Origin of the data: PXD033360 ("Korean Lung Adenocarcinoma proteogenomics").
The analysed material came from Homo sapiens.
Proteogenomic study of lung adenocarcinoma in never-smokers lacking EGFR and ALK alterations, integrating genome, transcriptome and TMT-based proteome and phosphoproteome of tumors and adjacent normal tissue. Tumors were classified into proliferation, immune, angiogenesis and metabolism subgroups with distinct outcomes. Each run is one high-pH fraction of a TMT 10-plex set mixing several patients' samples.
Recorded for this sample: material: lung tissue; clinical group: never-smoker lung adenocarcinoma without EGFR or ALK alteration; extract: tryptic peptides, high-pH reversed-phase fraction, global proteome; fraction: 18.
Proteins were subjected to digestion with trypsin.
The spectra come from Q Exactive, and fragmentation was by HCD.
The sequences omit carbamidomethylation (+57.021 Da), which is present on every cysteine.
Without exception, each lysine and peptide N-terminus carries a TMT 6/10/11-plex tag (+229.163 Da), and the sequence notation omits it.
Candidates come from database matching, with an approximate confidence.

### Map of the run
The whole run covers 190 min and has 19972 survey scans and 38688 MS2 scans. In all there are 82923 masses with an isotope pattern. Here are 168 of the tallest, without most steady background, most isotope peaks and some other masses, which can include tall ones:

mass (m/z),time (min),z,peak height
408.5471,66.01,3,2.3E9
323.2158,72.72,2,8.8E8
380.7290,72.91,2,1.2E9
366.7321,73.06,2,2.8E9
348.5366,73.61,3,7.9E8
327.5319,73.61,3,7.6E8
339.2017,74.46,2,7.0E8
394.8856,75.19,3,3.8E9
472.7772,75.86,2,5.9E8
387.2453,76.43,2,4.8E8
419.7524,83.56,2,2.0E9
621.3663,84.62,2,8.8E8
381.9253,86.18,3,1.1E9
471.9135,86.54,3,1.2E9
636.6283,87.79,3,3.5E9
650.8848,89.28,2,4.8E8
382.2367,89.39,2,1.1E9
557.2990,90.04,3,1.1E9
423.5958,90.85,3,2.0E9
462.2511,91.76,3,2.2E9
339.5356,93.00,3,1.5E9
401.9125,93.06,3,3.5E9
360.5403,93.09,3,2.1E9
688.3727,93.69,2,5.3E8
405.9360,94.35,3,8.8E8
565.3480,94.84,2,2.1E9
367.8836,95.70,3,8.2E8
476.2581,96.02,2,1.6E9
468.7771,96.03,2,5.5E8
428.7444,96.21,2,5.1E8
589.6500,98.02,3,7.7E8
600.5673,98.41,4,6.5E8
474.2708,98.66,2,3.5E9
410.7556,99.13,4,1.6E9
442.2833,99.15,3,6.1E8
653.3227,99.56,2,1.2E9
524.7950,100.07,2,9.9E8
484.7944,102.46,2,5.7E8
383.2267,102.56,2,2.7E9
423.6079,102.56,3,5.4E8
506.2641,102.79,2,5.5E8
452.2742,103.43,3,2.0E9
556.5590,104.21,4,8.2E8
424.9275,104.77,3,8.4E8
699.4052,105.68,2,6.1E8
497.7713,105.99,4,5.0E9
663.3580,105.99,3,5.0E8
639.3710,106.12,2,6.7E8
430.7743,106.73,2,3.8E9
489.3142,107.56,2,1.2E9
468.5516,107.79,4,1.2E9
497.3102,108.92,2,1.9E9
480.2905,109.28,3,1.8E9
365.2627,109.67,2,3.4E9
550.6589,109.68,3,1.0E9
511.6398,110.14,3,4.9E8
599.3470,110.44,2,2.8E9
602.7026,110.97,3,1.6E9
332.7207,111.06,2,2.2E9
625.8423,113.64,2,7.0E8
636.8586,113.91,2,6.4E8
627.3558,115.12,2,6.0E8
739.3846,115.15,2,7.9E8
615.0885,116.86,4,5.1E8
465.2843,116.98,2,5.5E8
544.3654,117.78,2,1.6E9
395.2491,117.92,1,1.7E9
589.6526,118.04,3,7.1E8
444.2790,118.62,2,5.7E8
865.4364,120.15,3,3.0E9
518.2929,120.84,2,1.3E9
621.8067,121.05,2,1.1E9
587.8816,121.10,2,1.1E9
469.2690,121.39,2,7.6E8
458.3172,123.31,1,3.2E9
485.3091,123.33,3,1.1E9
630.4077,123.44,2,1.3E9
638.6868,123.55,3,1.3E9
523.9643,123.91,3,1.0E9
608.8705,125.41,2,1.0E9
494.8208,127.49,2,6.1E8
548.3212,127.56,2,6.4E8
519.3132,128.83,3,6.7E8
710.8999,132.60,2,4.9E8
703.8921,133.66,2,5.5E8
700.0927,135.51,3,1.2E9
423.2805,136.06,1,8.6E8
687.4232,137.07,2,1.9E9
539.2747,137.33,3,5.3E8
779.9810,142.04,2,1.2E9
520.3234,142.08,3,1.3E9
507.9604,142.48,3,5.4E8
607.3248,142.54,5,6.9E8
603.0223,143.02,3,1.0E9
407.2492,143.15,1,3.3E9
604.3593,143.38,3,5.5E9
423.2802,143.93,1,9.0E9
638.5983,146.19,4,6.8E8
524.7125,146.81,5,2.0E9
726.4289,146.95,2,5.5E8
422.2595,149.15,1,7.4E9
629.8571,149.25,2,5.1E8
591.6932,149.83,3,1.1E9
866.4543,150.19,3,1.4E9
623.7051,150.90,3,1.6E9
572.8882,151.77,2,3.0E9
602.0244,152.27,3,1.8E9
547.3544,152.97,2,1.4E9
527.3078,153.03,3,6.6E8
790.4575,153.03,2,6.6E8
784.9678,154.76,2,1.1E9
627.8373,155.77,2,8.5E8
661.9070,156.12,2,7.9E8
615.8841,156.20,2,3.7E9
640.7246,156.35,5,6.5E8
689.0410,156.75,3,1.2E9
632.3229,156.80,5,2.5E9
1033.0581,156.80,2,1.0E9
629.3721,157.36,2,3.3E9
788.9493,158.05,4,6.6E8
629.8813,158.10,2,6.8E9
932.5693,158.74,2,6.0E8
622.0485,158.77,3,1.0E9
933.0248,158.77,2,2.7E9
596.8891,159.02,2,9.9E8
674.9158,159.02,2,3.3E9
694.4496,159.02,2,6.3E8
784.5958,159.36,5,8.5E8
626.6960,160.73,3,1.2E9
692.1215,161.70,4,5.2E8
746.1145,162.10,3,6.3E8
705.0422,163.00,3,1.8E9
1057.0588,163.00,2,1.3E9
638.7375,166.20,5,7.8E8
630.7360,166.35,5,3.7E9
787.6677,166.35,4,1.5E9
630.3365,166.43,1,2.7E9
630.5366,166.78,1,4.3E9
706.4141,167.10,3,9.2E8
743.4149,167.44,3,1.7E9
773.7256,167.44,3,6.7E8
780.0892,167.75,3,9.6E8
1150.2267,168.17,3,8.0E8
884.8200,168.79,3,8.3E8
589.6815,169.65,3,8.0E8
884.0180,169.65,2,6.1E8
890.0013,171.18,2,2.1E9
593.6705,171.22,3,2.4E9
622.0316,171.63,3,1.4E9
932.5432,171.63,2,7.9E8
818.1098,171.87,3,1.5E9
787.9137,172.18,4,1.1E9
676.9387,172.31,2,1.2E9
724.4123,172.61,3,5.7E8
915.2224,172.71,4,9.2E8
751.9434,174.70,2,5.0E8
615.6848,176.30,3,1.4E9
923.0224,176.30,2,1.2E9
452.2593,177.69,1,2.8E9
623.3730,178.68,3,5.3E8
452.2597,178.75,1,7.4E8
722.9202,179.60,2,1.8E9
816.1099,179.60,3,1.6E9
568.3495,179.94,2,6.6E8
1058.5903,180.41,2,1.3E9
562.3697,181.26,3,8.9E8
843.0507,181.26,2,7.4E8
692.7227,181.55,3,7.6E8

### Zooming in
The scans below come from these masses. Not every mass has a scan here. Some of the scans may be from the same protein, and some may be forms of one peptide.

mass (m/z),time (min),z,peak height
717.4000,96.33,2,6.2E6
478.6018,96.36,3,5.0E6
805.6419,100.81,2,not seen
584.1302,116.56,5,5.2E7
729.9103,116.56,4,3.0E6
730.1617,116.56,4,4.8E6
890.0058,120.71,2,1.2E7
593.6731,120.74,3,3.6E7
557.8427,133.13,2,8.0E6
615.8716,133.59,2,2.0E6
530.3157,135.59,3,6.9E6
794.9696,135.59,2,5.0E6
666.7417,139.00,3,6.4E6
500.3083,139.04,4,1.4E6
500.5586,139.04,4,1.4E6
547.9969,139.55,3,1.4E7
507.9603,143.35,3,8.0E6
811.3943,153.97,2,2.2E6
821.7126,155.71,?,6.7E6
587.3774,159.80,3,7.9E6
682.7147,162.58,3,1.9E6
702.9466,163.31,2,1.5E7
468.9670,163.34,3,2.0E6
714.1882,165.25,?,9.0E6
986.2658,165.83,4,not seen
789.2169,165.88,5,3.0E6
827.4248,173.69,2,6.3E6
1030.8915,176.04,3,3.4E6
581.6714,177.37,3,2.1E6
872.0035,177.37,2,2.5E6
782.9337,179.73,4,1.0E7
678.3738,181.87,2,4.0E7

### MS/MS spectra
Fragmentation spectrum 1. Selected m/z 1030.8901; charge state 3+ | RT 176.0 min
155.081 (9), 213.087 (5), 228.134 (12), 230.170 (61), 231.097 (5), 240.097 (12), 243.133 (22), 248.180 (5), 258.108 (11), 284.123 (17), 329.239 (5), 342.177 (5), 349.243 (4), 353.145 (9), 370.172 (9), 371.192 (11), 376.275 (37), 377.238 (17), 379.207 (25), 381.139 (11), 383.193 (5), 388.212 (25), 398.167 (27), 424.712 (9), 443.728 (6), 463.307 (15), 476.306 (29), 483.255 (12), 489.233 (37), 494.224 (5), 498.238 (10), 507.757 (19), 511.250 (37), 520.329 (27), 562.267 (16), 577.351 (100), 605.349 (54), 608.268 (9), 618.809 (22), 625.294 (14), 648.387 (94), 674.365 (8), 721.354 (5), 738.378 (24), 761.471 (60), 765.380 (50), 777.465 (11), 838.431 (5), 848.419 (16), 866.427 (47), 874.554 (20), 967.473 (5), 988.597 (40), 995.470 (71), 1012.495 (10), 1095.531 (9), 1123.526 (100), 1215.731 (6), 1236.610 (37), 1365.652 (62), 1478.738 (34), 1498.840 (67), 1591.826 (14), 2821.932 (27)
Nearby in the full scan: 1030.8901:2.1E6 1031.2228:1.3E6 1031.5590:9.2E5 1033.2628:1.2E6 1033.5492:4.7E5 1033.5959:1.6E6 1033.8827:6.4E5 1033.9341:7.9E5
Best candidate: FVECTEQLELLPGENINLLAGGSK isolated at M+1, probability 99%
Ion assignments:
* 155.081 = int PG
* 213.087 = int TE-H2O
* 228.134 = int NI
* 230.170 = cleaved tag
* 231.097 = int TE
* 240.097 = int EQ-H2O
* 243.133 = int LE
* 258.108 = int EQ
* 284.123 = int PGE
* 342.177 = int NIN
* 349.243 = a1
* 371.192 = int EQL
* 376.275 = y1
* 377.238 = b1
* 398.167 = int PGEN
* 463.307 = y2
* 476.306 = b2
* 511.250 = int PGENI
* 520.329 = y3
* 577.351 = y4
* 605.349 = b3
* 625.294 = int PGENIN
* 648.387 = y5
* 761.471 = y6
* 765.380 = b4
* 838.431 = a5
* 848.419 = b5-H2O
* 866.427 = b5
* 874.554 = y7
* 967.473 = a6
* 988.597 = y8
* 995.470 = b6
* 1095.531 = a7
* 1123.526 = b7
* 1215.731 = y10
* 1236.610 = b8
* 1365.652 = b9
* 1478.738 = b10
* 1498.840 = y13
* 1591.826 = b11

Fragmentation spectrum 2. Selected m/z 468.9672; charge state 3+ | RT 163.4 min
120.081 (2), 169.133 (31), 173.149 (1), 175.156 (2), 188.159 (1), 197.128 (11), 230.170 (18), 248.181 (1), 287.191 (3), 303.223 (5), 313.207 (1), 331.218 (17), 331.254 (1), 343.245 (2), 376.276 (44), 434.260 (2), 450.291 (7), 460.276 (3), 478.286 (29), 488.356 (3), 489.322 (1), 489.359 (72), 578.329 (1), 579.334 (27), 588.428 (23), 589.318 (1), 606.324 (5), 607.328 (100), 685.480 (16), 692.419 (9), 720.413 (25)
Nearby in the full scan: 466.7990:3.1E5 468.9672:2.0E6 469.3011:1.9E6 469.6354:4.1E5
Best candidate: TFEIPVIK, probability 99%
Ion assignments:
* 120.081 = immonium F
* 169.133 = int PV-CO
* 197.128 = int PV
* 230.170 = cleaved tag
* 303.223 = a1
* 331.218 = b1
* 343.245 = y4++
* 376.276 = y1
* 450.291 = a2
* 460.276 = b2-H2O
* 478.286 = b2
* 489.359 = y2
* 579.334 = a3
* 588.428 = y3
* 589.318 = b3-H2O
* 607.328 = b3
* 685.480 = y4
* 692.419 = a4
* 720.413 = b4

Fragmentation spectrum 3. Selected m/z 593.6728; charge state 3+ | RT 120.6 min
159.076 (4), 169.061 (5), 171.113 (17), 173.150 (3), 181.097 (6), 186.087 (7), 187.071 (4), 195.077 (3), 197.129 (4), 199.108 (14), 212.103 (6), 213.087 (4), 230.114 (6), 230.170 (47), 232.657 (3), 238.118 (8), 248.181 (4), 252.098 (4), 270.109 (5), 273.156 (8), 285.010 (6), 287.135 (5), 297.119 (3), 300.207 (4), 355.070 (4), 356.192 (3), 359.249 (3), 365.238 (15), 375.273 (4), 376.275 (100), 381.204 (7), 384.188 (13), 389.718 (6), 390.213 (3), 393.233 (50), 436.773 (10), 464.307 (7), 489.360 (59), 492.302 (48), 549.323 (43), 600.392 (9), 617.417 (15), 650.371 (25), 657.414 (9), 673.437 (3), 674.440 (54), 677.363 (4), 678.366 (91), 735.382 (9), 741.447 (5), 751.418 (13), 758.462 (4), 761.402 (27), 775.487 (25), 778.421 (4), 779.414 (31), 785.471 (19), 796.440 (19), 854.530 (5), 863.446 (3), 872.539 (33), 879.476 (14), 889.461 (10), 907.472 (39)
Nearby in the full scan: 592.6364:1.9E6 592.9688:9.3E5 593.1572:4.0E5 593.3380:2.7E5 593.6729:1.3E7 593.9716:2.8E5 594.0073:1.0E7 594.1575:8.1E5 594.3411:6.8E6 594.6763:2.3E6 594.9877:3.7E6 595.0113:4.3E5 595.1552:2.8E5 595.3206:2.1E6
Best candidate: YVGETQPTGQIK, probability 99%
Ion assignments:
* 159.076 = int TG
* 169.061 = int GE-H2O
* 171.113 = int PT-CO
* 181.097 = int PT-H2O
* 186.087 = int GQ
* 187.071 = int GE
* 199.108 = int PT
* 212.103 = int TQ-H2O
* 230.114 = int TQ
* 230.170 = cleaved tag
* 287.135 = int TGQ
* 359.249 = y1-NH3
* 365.238 = a1
* 376.275 = y1
* 384.188 = int QPTG
* 393.233 = b1
* 436.773 = y6++
* 464.307 = a2
* 489.360 = y2
* 492.302 = b2
* 549.323 = b3
* 600.392 = y3-NH3
* 617.417 = y3
* 650.371 = a4
* 657.414 = y4-NH3
* 674.440 = y4
* 678.366 = b4
* 751.418 = a5
* 758.462 = y5-NH3
* 761.402 = b5-H2O
* 775.487 = y5
* 779.414 = b5
* 854.530 = y6-H2O
* 872.539 = y6
* 879.476 = a6
* 889.461 = b6-H2O
* 907.472 = b6

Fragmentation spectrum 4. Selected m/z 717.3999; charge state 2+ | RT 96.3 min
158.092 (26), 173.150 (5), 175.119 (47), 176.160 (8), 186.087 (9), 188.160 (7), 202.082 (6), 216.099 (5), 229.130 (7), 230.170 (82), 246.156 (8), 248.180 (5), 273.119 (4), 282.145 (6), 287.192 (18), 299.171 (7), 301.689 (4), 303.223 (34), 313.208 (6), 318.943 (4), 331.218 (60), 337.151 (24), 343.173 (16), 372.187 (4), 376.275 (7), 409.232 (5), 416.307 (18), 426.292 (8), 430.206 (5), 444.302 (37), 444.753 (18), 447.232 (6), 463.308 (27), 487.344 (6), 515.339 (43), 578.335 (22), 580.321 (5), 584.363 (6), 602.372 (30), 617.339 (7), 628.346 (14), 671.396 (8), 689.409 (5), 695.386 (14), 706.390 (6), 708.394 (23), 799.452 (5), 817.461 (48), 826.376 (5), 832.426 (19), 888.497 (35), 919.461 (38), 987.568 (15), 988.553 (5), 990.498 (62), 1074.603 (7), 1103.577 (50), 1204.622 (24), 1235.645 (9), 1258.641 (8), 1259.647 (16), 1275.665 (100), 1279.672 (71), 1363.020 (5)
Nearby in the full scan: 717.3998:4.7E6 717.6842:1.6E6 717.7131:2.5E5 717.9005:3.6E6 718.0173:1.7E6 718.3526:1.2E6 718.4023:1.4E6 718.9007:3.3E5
Best candidate: TLASSQAVSNAR, probability 99%
Ion assignments:
* 158.092 = y1-NH3
* 175.119 = y1
* 186.087 = int NA
* 202.082 = int SN
* 216.099 = int SQ
* 229.130 = y2-NH3
* 230.170 = cleaved tag
* 246.156 = y2
* 273.119 = int SNA
* 299.171 = int QAV
* 303.223 = a1
* 331.218 = b1
* 343.173 = y3-NH3
* 372.187 = int AVSN
* 416.307 = a2
* 426.292 = b2-H2O
* 430.206 = y4-NH3
* 444.302 = b2
* 447.232 = y4
* 487.344 = a3
* 515.339 = b3
* 584.363 = b4-H2O
* 602.372 = b4
* 617.339 = y6
* 671.396 = b5-H2O
* 689.409 = b5
* 708.394 = p-H2O++
* 799.452 = b6-H2O
* 817.461 = b6
* 832.426 = y8
* 888.497 = b7
* 919.461 = y9
* 987.568 = b8
* 990.498 = y10
* 1074.603 = b9
* 1103.577 = y11

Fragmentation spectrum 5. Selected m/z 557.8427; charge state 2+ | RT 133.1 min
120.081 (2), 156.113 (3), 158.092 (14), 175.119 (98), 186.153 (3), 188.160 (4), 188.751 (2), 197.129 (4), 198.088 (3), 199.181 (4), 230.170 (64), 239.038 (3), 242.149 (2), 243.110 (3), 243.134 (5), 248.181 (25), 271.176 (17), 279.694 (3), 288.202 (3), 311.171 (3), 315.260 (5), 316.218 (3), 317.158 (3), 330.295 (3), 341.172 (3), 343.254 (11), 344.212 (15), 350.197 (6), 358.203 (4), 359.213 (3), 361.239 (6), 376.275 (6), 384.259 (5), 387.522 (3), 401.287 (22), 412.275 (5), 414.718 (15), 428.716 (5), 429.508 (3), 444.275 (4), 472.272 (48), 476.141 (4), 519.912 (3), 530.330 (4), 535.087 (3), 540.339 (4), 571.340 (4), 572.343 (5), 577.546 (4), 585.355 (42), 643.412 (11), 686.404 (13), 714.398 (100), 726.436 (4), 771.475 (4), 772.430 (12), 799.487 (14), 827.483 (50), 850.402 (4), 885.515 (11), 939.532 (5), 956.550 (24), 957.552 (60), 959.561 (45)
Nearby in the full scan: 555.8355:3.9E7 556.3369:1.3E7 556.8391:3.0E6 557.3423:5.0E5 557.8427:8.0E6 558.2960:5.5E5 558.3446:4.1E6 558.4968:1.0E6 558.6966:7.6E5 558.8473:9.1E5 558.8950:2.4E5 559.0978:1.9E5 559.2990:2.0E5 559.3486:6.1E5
Best candidate: NQLELLR, probability 99%
Ion assignments:
* 158.092 = y1-NH3
* 175.119 = y1
* 230.170 = cleaved tag
* 242.149 = int QL
* 243.134 = int LE
* 271.176 = y2-NH3
* 288.202 = y2
* 316.218 = a1
* 344.212 = b1
* 384.259 = y3-NH3
* 401.287 = y3
* 444.275 = a2
* 472.272 = b2
* 530.330 = y4
* 585.355 = b3
* 643.412 = y5
* 686.404 = a4
* 714.398 = b4
* 771.475 = y6
* 799.487 = a5
* 827.483 = b5

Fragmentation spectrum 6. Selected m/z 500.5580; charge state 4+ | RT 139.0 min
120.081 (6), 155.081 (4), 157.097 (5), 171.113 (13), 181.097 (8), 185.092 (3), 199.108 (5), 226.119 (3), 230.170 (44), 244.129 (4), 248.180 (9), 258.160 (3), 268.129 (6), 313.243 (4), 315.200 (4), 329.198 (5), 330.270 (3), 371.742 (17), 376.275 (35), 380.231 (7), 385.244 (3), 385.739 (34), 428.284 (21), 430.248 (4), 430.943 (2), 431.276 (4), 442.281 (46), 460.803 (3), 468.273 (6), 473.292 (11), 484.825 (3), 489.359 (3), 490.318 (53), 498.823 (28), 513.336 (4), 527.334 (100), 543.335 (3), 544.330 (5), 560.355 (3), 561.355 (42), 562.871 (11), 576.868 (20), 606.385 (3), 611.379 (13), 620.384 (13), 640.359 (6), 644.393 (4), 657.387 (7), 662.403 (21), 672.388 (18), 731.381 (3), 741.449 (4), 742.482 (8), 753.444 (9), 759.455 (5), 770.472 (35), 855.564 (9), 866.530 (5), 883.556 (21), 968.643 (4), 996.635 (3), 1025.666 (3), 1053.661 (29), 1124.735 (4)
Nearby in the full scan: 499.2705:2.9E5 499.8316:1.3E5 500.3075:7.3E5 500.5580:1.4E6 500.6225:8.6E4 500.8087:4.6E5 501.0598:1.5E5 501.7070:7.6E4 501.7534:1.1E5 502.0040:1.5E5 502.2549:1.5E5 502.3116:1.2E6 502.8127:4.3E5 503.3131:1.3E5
Best candidate: REAALILGVSPTANK isolated at M+1, probability 99%
Ion assignments:
* 157.097 = int GV
* 171.113 = int LG
* 181.097 = int PT-H2O
* 185.092 = int SP
* 199.108 = int PT
* 226.119 = int GVS-H2O
* 230.170 = cleaved tag
* 244.129 = int GVS
* 258.160 = b2++
* 329.198 = b4++
* 376.275 = y1
* 380.231 = y5++
* 385.739 = b5++
* 442.281 = b6++
* 473.292 = y2-NH3
* 490.318 = y2
* 498.823 = b7++
* 527.334 = b8++
* 544.330 = y3-NH3
* 561.355 = y3
* 576.868 = b9++
* 611.379 = b10-H2O++
* 620.384 = b10++
* 640.359 = b4-NH3
* 644.393 = y4-H2O
* 657.387 = b4
* 662.403 = y4
* 741.449 = y5-H2O
* 753.444 = b5-NH3
* 759.455 = y5
* 770.472 = b5
* 855.564 = a6
* 866.530 = b6-NH3
* 883.556 = b6
* 968.643 = a7
* 996.635 = b7
* 1025.666 = a8
* 1053.661 = b8

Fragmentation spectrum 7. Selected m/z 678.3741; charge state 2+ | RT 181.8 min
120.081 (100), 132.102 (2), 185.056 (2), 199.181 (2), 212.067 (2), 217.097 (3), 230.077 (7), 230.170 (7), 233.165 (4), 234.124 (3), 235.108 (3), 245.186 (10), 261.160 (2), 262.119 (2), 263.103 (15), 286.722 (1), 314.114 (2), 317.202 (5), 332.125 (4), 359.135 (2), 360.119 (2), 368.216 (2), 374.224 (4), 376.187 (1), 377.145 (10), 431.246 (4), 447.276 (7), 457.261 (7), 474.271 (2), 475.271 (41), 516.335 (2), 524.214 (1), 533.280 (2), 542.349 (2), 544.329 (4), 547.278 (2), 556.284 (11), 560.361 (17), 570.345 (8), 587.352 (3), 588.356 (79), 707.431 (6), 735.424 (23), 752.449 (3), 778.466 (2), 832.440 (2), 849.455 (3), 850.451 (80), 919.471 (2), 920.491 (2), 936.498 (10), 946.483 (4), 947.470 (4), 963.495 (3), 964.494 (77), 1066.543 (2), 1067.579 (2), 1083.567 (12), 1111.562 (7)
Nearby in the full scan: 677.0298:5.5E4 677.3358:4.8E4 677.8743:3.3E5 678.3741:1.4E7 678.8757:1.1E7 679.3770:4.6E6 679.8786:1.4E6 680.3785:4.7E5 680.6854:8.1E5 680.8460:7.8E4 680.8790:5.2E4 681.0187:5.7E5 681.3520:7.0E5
Best candidate: SGTIFDNFLI, probability 99%
Ion assignments:
* 120.081 = immonium F
* 132.102 = y1
* 230.077 = int DN
* 230.170 = cleaved tag
* 233.165 = int IF-CO
* 234.124 = int NF-CO
* 235.108 = int FD-CO
* 245.186 = y2
* 261.160 = int IF
* 262.119 = int NF
* 263.103 = int FD
* 317.202 = b1
* 374.224 = b2
* 376.187 = int IFD
* 377.145 = int FDN
* 447.276 = a3
* 457.261 = b3-H2O
* 475.271 = b3
* 524.214 = int FDNF
* 560.361 = a4
* 570.345 = b4-H2O
* 588.356 = b4
* 707.431 = a5
* 735.424 = b5
* 832.440 = b6-H2O
* 850.451 = b6
* 936.498 = a7
* 946.483 = b7-H2O
* 947.470 = b7-NH3
* 964.494 = b7
* 1083.567 = a8
* 1111.562 = b8

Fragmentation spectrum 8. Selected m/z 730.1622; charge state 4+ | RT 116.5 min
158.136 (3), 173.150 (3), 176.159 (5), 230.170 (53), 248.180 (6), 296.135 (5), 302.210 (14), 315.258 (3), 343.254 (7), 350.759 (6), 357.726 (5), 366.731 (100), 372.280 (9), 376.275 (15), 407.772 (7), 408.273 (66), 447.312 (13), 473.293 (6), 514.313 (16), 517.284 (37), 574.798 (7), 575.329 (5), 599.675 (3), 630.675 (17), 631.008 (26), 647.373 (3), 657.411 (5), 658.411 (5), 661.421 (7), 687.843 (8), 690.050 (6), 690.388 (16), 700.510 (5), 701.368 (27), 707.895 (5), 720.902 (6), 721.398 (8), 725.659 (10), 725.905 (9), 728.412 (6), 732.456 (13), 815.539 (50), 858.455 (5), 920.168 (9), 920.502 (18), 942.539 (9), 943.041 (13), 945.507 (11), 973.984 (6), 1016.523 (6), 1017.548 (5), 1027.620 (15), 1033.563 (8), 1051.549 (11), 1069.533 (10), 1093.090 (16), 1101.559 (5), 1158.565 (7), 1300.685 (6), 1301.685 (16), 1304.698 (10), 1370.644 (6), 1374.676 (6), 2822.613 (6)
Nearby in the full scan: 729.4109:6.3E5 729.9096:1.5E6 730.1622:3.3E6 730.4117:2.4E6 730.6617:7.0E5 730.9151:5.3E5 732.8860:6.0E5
Best candidate: IKDPDASKPEDWDERAK isolated at M+1, probability 99%
Ion assignments:
* 230.170 = cleaved tag
* 302.210 = y3++
* 315.258 = a1
* 343.254 = b1
* 350.759 = b2++
* 357.726 = y4-H2O++
* 366.731 = y4++
* 376.275 = y1
* 408.273 = b3++
* 447.312 = y2
* 473.293 = int KD
* 514.313 = b5++
* 517.284 = y6++
* 574.798 = y7++
* 630.675 = y12+++
* 631.008 = y12+++ iso1
* 687.843 = y9++
* 700.510 = b2
* 701.368 = y14+++
* 725.659 = p-NH3++++
* 725.905 = p-NH3++++ iso1
* 728.412 = int PDASK
* 732.456 = y4
* 815.539 = b3
* 942.539 = b11++
* 943.041 = b11++ iso1
* 945.507 = y12++
* 1027.620 = b5
* 1033.563 = y6
* 1051.549 = y14++
* 1093.090 = b13++
* 1374.676 = y9

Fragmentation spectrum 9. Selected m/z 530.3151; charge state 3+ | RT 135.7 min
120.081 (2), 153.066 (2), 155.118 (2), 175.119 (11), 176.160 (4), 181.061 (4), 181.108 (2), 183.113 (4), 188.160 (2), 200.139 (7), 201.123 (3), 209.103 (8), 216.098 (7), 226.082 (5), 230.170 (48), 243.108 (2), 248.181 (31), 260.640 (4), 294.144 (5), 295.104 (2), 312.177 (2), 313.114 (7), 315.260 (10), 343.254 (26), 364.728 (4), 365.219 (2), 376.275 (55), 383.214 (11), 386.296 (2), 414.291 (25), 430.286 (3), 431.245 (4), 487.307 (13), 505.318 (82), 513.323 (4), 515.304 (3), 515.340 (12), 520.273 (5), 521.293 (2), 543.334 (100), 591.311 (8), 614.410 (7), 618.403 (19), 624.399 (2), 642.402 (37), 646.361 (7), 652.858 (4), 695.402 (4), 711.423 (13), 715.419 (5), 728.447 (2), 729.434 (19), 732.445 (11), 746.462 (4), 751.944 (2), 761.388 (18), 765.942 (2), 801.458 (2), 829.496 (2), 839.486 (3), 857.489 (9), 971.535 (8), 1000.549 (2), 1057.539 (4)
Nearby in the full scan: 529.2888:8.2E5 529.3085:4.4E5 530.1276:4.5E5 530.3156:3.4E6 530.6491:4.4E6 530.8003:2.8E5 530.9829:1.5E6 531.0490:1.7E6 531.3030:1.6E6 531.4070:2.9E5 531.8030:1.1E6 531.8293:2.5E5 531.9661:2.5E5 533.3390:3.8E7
Best candidate: LAEVSQNIEK, probability 99%
Ion assignments:
* 216.098 = int SQ
* 230.170 = cleaved tag
* 243.108 = int QN
* 315.260 = a1
* 343.254 = b1
* 376.275 = y1
* 386.296 = a2
* 414.291 = b2
* 487.307 = y2-H2O
* 505.318 = y2
* 515.340 = a3
* 543.334 = b3
* 614.410 = a4
* 618.403 = y3
* 642.402 = b4
* 711.423 = b5-H2O
* 715.419 = y4-NH3
* 729.434 = b5
* 732.445 = y4
* 829.496 = a6
* 839.486 = b6-H2O
* 857.489 = b6
* 971.535 = b7

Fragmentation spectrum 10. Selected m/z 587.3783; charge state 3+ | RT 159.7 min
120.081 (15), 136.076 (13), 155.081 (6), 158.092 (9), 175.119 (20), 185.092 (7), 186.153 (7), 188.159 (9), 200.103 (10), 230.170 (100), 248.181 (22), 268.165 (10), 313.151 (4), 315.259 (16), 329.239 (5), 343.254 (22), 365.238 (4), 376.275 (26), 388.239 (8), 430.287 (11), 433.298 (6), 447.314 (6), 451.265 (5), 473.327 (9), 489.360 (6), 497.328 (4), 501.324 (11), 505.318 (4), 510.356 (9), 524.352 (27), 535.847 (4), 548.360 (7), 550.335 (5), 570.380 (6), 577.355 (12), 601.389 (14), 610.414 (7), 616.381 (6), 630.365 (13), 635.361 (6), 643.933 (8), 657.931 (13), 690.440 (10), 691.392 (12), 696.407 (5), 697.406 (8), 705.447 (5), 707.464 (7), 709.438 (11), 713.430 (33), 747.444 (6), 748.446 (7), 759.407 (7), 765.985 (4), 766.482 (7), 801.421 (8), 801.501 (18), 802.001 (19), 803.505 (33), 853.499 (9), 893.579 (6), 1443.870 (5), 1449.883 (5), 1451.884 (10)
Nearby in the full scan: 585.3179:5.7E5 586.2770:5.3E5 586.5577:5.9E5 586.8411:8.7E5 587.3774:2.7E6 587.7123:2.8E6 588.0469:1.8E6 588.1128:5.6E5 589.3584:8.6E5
Best candidate: LSFLKPGILTGR, probability 99%
Ion assignments:
* 120.081 = immonium F
* 158.092 = y1-NH3
* 175.119 = y1
* 230.170 = cleaved tag
* 268.165 = int PGI
* 315.259 = a1
* 343.254 = b1
* 430.287 = b2
* 524.352 = b5++
* 535.847 = y8++
* 577.355 = b3
* 601.389 = b7++
* 616.381 = y6
* 657.931 = b8++
* 690.440 = b4
* 696.407 = y7-NH3
* 705.447 = int SFLK
* 709.438 = y11++
* 713.430 = y7

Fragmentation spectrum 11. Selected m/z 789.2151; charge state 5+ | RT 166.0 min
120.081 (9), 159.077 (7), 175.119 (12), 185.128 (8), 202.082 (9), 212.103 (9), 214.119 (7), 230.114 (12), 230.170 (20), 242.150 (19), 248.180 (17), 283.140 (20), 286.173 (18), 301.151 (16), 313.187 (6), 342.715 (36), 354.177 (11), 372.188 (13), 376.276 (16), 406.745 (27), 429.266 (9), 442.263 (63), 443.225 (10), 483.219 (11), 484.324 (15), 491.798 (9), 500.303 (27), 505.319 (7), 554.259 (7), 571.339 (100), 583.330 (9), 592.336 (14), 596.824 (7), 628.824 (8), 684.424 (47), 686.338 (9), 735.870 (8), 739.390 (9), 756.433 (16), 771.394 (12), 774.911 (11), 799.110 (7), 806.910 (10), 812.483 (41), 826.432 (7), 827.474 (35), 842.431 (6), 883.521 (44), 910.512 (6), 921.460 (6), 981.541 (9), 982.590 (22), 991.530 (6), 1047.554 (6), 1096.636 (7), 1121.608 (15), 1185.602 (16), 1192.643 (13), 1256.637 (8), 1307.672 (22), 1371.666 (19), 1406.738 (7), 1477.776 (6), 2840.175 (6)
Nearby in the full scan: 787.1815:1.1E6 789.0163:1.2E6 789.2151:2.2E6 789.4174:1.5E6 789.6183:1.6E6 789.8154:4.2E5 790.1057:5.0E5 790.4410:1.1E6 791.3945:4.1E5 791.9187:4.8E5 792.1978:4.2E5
Best candidate: AQAALQAVNSVQSGNLALAASAAAVDAGM[Oxidation]AM[Oxidation]AGQSPVLR, probability 90%
Ion assignments:
* 159.077 = int AS
* 175.119 = y1
* 185.128 = int AL
* 202.082 = int NS
* 212.103 = int AAS-H2O
* 214.119 = int VN
* 230.114 = int AAS
* 230.170 = cleaved tag
* 242.150 = int LQ
* 283.140 = int VNS-H2O
* 301.151 = int VNS
* 313.187 = int ALQ
* 372.188 = int AVNS
* 429.266 = b2
* 484.324 = y4
* 500.303 = b3
* 571.339 = b4
* 684.424 = b5
* 756.433 = y7
* 812.483 = b6
* 827.474 = y8
* 883.521 = b7
* 910.512 = y9-CH4SO
* 982.590 = b8
* 1096.636 = b9
* 1185.602 = y25-H2O++
* 1256.637 = y13-CH4SO
* 1371.666 = y14-CH4SO

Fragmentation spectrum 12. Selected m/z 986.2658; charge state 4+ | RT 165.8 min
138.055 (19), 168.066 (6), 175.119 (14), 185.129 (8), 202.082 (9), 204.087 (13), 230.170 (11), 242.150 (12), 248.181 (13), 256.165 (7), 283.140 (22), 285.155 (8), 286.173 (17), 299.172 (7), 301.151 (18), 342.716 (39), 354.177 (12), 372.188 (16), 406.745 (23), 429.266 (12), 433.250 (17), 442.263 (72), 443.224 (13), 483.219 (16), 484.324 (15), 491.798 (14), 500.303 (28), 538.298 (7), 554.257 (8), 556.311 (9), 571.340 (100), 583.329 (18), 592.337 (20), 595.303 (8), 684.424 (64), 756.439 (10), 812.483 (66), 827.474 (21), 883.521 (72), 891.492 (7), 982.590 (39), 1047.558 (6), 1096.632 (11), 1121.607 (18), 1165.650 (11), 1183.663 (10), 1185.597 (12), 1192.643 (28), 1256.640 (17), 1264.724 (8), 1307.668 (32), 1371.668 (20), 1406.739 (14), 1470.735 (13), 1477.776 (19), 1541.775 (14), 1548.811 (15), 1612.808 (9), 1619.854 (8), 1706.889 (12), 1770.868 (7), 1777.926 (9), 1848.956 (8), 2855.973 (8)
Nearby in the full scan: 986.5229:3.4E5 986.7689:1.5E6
The same neutral mass as scan 11, at another charge and at about the same time. Recurring here: that scan's b6, b7, b8, b9, y1, y4, y7 and y8.
Best candidate: AQAALQAVNSVQSGNLALAASAAAVDAGM[Oxidation]AM[Oxidation]AGQSPVLR, probability 90%
Ion assignments:
* 175.119 = y1
* 185.129 = int AL
* 202.082 = int NS
* 230.170 = cleaved tag
* 242.150 = int LQ
* 256.165 = int AAL
* 283.140 = int VNS-H2O
* 285.155 = int AVN
* 299.172 = int QAV
* 301.151 = int VNS
* 372.188 = int AVNS
* 429.266 = b2
* 484.324 = y4
* 500.303 = b3
* 571.340 = b4
* 684.424 = b5
* 756.439 = y7
* 812.483 = b6
* 827.474 = y8
* 883.521 = b7
* 982.590 = b8
* 1096.632 = b9
* 1165.650 = b10-H2O
* 1183.663 = b10
* 1185.597 = y25-H2O++
* 1256.640 = y13-CH4SO
* 1264.724 = b11-H2O
* 1371.668 = y14-CH4SO
* 1470.735 = y15-CH4SO
* 1541.775 = y16-CH4SO
* 1612.808 = y17-CH4SO

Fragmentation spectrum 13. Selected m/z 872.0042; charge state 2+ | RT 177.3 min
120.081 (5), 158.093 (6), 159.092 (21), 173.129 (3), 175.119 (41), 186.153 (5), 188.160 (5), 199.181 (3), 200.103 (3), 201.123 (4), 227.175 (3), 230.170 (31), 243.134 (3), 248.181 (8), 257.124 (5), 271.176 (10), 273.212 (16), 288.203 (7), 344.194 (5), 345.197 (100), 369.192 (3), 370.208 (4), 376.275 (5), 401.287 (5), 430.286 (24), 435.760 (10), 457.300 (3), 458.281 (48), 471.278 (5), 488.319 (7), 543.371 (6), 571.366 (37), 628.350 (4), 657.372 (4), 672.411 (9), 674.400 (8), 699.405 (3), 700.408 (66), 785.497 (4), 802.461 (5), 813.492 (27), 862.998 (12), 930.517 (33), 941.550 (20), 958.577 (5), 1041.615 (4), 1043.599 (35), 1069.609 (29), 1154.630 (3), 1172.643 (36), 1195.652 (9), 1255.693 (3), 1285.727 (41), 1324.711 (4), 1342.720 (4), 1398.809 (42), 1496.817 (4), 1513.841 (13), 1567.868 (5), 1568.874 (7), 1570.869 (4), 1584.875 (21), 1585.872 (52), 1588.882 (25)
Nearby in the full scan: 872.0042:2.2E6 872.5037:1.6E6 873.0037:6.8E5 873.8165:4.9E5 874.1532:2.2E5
Best candidate: DILEIGAQWSILR, probability 99%
Ion assignments:
* 158.093 = y1-NH3
* 159.092 = immonium W
* 173.129 = int SI-CO
* 175.119 = y1
* 199.181 = int IL-CO
* 200.103 = int AQ
* 201.123 = int SI
* 227.175 = int IL
* 230.170 = cleaved tag
* 243.134 = int LE
* 257.124 = int GAQ
* 271.176 = y2-NH3
* 288.203 = y2
* 345.197 = b1
* 370.208 = int IGAQ
* 401.287 = y3
* 430.286 = a2
* 458.281 = b2
* 488.319 = y4
* 543.371 = a3
* 571.366 = b3
* 657.372 = y5-NH3
* 672.411 = a4
* 674.400 = y5
* 700.408 = b4
* 785.497 = a5
* 802.461 = y6
* 813.492 = b5
* 862.998 = p-H2O++
* 930.517 = y8
* 941.550 = b7
* 1041.615 = a8
* 1043.599 = y9
* 1069.609 = b8
* 1154.630 = y10-H2O
* 1172.643 = y10
* 1255.693 = b9
* 1285.727 = y11
* 1324.711 = b10-H2O
* 1342.720 = b10
* 1398.809 = y12

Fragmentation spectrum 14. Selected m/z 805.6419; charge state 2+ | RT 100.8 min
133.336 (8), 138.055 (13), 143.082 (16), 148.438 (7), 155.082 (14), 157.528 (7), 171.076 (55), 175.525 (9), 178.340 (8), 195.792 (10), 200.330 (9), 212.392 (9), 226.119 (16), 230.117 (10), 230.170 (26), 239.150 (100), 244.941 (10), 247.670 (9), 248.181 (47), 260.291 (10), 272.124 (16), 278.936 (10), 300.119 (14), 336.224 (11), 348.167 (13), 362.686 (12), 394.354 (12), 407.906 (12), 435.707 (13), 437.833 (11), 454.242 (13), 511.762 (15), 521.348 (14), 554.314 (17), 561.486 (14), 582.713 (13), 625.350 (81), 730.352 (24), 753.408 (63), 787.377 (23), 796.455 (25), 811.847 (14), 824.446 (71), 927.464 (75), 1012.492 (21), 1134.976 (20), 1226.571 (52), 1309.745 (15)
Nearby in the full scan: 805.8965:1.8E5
Best candidate: no confident match

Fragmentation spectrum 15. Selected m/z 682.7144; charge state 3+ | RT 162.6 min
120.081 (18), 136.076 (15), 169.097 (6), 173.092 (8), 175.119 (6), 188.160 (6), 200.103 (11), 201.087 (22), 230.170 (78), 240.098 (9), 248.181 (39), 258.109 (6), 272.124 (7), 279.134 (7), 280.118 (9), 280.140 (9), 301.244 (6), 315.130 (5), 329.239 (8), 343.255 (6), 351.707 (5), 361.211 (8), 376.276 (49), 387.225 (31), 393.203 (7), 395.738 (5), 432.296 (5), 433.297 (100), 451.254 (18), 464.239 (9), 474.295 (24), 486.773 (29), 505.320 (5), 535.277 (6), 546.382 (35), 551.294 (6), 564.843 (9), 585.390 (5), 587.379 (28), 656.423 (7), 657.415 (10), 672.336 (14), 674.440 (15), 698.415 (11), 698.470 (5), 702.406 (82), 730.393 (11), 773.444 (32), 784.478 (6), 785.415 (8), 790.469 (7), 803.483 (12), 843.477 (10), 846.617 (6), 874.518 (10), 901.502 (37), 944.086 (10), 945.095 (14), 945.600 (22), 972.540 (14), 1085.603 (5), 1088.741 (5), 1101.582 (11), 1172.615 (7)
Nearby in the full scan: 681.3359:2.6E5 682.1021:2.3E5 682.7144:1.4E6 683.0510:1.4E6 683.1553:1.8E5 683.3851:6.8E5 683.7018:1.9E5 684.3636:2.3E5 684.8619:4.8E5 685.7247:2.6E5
Best candidate: MLIDAQAEAAEQLGK, probability 99%
Ion assignments:
* 173.092 = int AE-CO
* 200.103 = int AQ
* 201.087 = int AE
* 230.170 = cleaved tag
* 240.098 = int EQ-H2O
* 258.109 = int EQ
* 272.124 = int AEA
* 315.130 = int DAQ
* 361.211 = b1
* 376.276 = y1
* 433.297 = y2
* 474.295 = b2
* 546.382 = y3
* 587.379 = b3
* 657.415 = y4-NH3
* 674.440 = y4
* 702.406 = b4
* 773.444 = b5
* 803.483 = y5
* 874.518 = y6
* 901.502 = b6
* 972.540 = b7
* 1101.582 = b8
* 1172.615 = b9

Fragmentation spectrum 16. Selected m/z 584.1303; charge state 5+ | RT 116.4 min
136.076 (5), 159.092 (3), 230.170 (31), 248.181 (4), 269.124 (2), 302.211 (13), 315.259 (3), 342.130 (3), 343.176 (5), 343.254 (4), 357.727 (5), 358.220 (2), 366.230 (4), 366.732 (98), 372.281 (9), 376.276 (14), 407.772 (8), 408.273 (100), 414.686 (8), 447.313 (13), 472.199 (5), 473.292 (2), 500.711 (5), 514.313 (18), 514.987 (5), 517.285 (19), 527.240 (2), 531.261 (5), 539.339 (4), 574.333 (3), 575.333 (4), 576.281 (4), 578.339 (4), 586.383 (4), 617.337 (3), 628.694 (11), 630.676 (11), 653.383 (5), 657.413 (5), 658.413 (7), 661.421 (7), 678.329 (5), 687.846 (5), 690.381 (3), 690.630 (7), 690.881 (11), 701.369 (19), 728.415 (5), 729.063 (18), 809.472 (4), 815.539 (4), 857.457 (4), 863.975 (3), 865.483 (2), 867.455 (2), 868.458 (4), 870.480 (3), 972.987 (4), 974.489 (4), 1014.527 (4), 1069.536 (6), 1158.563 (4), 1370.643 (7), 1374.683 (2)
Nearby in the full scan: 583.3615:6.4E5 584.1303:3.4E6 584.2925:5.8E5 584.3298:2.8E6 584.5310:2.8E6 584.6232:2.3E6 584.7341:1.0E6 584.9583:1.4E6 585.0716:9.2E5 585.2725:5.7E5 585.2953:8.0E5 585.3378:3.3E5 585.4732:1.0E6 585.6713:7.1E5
Best candidate: IKDPDASKPEDWDERAK, probability 99%
Ion assignments:
* 159.092 = immonium W
* 230.170 = cleaved tag
* 302.211 = y3++
* 315.259 = a1
* 342.130 = int PED
* 343.254 = b1
* 357.727 = y4-H2O++
* 358.220 = y4-NH3++
* 366.732 = y4++
* 376.276 = y1
* 408.273 = b3++
* 447.313 = y2
* 473.292 = int KD
* 514.313 = b5++
* 514.987 = b8+++
* 517.285 = y6++
* 586.383 = y3-NH3
* 628.694 = b11+++
* 630.676 = y12+++
* 687.846 = y9++
* 701.369 = y14+++
* 728.415 = int PDASK
* 729.063 = b13+++
* 815.539 = b3
* 1374.683 = y9

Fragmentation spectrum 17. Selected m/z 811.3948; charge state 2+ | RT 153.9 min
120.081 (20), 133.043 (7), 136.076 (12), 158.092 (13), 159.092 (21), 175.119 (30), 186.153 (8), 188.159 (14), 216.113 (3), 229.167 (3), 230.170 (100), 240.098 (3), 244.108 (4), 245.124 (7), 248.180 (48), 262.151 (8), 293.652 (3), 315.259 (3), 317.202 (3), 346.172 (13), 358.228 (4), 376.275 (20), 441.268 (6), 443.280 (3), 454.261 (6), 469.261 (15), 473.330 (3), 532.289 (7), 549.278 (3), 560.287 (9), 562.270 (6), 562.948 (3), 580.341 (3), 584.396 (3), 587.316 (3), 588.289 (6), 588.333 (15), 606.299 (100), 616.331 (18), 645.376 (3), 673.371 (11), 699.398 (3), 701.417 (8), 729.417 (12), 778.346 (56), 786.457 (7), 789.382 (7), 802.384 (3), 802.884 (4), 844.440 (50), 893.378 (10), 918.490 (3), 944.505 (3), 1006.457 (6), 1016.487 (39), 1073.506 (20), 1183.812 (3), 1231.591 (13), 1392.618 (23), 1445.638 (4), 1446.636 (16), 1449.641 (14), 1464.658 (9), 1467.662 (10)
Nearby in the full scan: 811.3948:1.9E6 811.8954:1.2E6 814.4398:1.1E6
Best candidate: E[Dehydrated]QFLDGDGWTSR, probability 85%
Ion assignments:
* 120.081 = immonium F
* 158.092 = y1-NH3
* 159.092 = immonium W
* 175.119 = y1
* 216.113 = int GW-CO
* 230.170 = cleaved tag
* 244.108 = int GW
* 245.124 = y2-NH3
* 262.151 = y2
* 346.172 = y3-NH3
* 441.268 = a2
* 469.261 = b2
* 549.278 = y4
* 588.289 = y5-H2O
* 588.333 = a3
* 606.299 = y5
* 616.331 = b3
* 701.417 = a4
* 729.417 = b4
* 778.346 = y7
* 802.384 = p-H2O++
* 802.884 = p-NH3++
* 844.440 = b5
* 893.378 = y8
* 1006.457 = y9
* 1016.487 = b7
* 1073.506 = b8

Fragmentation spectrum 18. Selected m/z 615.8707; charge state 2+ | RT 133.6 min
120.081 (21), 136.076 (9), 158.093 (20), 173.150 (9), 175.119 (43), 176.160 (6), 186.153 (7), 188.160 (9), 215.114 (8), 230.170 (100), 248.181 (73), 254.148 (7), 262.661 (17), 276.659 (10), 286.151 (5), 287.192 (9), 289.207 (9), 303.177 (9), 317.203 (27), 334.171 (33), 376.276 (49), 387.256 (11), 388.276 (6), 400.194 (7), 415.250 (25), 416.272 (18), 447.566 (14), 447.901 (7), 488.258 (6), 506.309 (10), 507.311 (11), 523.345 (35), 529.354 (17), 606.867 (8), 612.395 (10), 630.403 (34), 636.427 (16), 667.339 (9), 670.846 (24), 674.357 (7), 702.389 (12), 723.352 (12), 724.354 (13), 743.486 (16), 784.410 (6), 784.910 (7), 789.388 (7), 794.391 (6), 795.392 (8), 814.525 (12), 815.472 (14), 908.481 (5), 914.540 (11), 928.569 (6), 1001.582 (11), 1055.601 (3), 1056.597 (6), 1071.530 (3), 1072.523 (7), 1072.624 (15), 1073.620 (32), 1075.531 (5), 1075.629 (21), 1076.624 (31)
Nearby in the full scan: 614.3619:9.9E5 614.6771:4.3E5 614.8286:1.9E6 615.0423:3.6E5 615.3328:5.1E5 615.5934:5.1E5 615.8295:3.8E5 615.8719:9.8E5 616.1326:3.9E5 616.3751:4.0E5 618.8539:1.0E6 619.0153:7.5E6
Best candidate: SVLTLANAGR, probability 99%
Ion assignments:
* 158.093 = y1-NH3
* 175.119 = y1
* 215.114 = y2-NH3
* 230.170 = cleaved tag
* 286.151 = y3-NH3
* 289.207 = a1
* 303.177 = y3
* 317.203 = b1
* 388.276 = a2
* 400.194 = y4-NH3
* 416.272 = b2
* 488.258 = y5
* 529.354 = b3
* 606.867 = p-H2O++
* 612.395 = b4-H2O
* 630.403 = b4
* 702.389 = y7
* 743.486 = b5
* 814.525 = b6
* 815.472 = y8
* 914.540 = y9
* 928.569 = b7

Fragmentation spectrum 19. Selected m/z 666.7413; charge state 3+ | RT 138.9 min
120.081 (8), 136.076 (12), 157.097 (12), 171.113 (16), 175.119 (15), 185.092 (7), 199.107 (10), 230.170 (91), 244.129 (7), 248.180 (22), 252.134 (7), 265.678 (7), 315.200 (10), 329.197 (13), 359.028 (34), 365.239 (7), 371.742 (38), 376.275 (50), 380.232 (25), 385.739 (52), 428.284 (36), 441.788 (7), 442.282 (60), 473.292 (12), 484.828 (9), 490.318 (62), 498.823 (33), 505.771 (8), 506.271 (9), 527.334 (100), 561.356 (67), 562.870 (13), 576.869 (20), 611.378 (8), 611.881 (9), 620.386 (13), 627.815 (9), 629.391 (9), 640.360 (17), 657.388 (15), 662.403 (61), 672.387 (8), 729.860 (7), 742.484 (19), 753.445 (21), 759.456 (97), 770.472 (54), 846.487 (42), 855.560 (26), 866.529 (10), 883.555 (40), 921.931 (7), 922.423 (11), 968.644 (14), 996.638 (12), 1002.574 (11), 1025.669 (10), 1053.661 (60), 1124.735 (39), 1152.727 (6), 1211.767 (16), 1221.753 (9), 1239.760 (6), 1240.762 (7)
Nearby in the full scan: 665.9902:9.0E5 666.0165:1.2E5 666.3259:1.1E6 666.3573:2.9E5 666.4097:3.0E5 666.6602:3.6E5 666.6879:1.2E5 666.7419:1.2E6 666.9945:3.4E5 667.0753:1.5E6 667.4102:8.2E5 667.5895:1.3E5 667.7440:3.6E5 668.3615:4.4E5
Best candidate: REAALILGVSPTANK, probability 99%
Ion assignments:
* 157.097 = int GV
* 171.113 = int LG
* 185.092 = int SP
* 199.107 = int PT
* 230.170 = cleaved tag
* 244.129 = int GVS
* 329.197 = b4++
* 376.275 = y1
* 380.232 = y5++
* 385.739 = b5++
* 442.282 = b6++
* 473.292 = y2-NH3
* 490.318 = y2
* 498.823 = b7++
* 527.334 = b8++
* 561.356 = y3
* 576.869 = b9++
* 611.378 = b10-H2O++
* 611.881 = b10-H2O++ iso1
* 620.386 = b10++
* 629.391 = a4
* 640.360 = b4-NH3
* 657.388 = b4
* 662.403 = y4
* 753.445 = b5-NH3
* 759.456 = y5
* 770.472 = b5
* 846.487 = y6
* 855.560 = a6
* 866.529 = b6-NH3
* 883.555 = b6
* 968.644 = a7
* 996.638 = b7
* 1002.574 = y8
* 1025.669 = a8
* 1053.661 = b8
* 1124.735 = a9
* 1152.727 = b9
* 1211.767 = a10
* 1221.753 = b10-H2O
* 1239.760 = b10
* 1240.762 = b10 iso1

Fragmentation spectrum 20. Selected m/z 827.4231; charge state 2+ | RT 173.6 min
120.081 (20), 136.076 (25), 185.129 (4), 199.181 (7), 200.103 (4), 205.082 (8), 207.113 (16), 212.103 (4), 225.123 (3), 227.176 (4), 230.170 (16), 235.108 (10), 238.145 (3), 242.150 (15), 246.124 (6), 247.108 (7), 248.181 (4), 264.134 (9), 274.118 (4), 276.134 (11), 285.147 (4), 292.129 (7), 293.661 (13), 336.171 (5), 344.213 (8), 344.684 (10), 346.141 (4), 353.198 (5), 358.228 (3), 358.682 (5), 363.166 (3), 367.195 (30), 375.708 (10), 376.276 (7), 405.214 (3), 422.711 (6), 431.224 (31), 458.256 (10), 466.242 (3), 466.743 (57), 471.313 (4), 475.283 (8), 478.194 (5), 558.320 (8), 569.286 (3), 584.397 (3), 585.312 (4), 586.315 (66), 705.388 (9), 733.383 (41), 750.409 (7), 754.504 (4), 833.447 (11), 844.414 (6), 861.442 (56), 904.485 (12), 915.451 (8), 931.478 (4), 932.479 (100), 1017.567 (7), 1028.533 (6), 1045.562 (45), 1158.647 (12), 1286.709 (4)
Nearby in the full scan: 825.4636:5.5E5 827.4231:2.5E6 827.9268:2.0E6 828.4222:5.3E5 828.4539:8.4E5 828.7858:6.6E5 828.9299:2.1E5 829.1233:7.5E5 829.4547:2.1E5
Best candidate: NNQFQALLQYAD, probability 99%
Ion assignments:
* 120.081 = immonium F
* 136.076 = immonium Y
* 185.129 = int AL
* 199.181 = int LL-CO
* 200.103 = int QA
* 205.082 = y2
* 207.113 = int YA-CO
* 227.176 = int LL
* 230.170 = cleaved tag
* 235.108 = int YA
* 242.150 = int LQ
* 264.134 = int QY-CO
* 276.134 = int QF
* 292.129 = int QY
* 344.213 = b1
* 363.166 = int QYA
* 405.214 = int LQY
* 458.256 = b2
* 478.194 = y4-H2O
* 558.320 = a3
* 569.286 = b3-NH3
* 586.315 = b3
* 705.388 = a4
* 733.383 = b4
* 833.447 = a5
* 844.414 = b5-NH3
* 861.442 = b5
* 904.485 = a6
* 915.451 = b6-NH3
* 932.479 = b6
* 1017.567 = a7
* 1028.533 = b7-NH3
* 1045.562 = b7
* 1158.647 = b8
* 1286.709 = b9

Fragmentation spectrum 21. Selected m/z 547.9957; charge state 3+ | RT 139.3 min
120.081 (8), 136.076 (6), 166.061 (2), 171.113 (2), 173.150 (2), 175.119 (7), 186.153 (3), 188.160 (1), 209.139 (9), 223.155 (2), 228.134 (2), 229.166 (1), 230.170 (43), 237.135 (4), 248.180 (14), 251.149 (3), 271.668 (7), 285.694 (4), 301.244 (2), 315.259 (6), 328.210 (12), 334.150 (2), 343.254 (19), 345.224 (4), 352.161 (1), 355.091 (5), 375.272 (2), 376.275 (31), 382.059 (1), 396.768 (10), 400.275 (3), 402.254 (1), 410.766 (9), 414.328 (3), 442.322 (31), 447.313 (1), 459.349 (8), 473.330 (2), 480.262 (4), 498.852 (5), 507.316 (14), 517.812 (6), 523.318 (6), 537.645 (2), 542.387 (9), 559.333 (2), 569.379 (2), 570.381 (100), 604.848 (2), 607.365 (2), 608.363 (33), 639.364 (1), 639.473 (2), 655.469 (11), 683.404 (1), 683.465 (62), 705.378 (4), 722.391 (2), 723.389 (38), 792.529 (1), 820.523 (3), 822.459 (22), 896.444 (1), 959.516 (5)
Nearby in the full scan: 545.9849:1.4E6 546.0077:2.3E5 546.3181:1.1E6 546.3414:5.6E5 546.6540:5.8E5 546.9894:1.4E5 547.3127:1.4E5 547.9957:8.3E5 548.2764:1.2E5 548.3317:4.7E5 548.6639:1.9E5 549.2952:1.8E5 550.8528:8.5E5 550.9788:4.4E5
Best candidate: LVQIHVDTMK, probability 99%
Ion assignments:
* 209.139 = int HV-CO
* 223.155 = int IH-CO
* 228.134 = int VQ
* 230.170 = cleaved tag
* 237.135 = int HV
* 251.149 = int IH
* 315.259 = a1
* 343.254 = b1
* 352.161 = int HVD
* 376.275 = y1
* 402.254 = b5-NH3++
* 410.766 = b5++
* 414.328 = a2
* 442.322 = b2
* 480.262 = y6++
* 507.316 = y2
* 517.812 = b7++
* 542.387 = a3
* 559.333 = b8-H2O++
* 570.381 = b3
* 608.363 = y3
* 655.469 = a4
* 683.465 = b4
* 705.378 = y4-H2O
* 723.389 = y4
* 792.529 = a5
* 820.523 = b5
* 822.459 = y5
* 959.516 = y6

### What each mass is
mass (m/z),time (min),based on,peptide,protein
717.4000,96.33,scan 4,TLASSQAVSNAR,GLOD4
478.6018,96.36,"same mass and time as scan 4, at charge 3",TLASSQAVSNAR,GLOD4
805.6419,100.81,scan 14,not assigned,-
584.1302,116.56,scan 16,IKDPDASKPEDWDERAK,CALR
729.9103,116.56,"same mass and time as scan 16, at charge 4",IKDPDASKPEDWDERAK,CALR
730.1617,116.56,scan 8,IKDPDASKPEDWDERAK isolated at M+1,CALR
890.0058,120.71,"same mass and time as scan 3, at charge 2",YVGETQPTGQIK,SAMHD1
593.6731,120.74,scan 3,YVGETQPTGQIK,SAMHD1
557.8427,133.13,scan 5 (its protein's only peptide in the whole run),NQLELLR,KCNQ2 (or a close relative) (rests on one peptide)
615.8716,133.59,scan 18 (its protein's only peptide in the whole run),SVLTLANAGR,SMG1 (rests on one peptide)
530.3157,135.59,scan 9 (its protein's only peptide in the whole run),LAEVSQNIEK,FNBP1 (rests on one peptide)
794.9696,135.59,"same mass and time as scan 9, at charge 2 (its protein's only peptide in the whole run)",LAEVSQNIEK,FNBP1 (rests on one peptide)
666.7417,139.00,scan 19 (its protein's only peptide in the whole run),REAALILGVSPTANK,DNAJC19 (rests on one peptide)
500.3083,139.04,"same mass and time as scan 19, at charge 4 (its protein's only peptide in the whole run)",REAALILGVSPTANK,DNAJC19 (rests on one peptide)
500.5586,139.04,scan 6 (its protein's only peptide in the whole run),REAALILGVSPTANK isolated at M+1,DNAJC19 (rests on one peptide)
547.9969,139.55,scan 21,LVQIHVDTMK,SAMHD1
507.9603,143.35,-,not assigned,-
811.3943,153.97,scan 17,E[Dehydrated]QFLDGDGWTSR,CALR
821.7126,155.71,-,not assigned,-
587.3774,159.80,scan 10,LSFLKPGILTGR,RIGI
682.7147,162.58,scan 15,MLIDAQAEAAEQLGK,RAP1GDS1
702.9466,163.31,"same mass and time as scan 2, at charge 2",TFEIPVIK,RIGI
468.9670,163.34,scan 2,TFEIPVIK,RIGI
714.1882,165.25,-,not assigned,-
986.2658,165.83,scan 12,AQAALQAVNSVQSGNLALAASAAAVDAGM[Oxidation]AM[Oxidation]AGQSPVLR,PTBP1
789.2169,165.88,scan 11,AQAALQAVNSVQSGNLALAASAAAVDAGM[Oxidation]AM[Oxidation]AGQSPVLR,PTBP1
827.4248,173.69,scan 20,NNQFQALLQYAD,PTBP1 (or a close relative)
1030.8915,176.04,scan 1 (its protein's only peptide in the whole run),FVECTEQLELLPGENINLLAGGSK isolated at M+1,SMG1 (rests on one peptide)
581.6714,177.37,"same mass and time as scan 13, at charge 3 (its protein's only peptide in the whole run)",DILEIGAQWSILR,PSMD8 (rests on one peptide)
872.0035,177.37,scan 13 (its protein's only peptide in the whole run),DILEIGAQWSILR,PSMD8 (rests on one peptide)
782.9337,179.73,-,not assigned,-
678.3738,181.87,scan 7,SGTIFDNFLI,CALR (or a close relative)

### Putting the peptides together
- Scans 1 and 18: 2 peptides of Serine/threonine-protein kinase SMG1 (SMG1, Q96Q15). These scans cover residues 1145-1154 and 1242-1265 of its 3661 residues.
- Scans 2 and 10: 2 peptides of Antiviral innate immune response receptor RIG-I (RIGI, O95786). These scans cover residues 653-664 and 881-888 of its 925 residues.
- Scans 3 and 21: 2 peptides of Deoxynucleoside triphosphate triphosphohydrolase SAMHD1 (SAMHD1, Q9Y3Z3). These scans cover residues 107-116 and 456-467 of its 626 residues.
- Scans 7, 8, 16 and 17: 3 peptides of Calreticulin (CALR, P27797). These scans cover residues 25-36, 208-224 and 323-332 of its 417 residues. 1 of the peptides could also come from a close relative.
- Scans 11, 12 and 20: 2 peptides of Polypyrimidine tract-binding protein 1 (PTBP1, P26599). These scans cover residues 147-185 and 219-230 of its 557 residues. 1 of the peptides could also come from a close relative.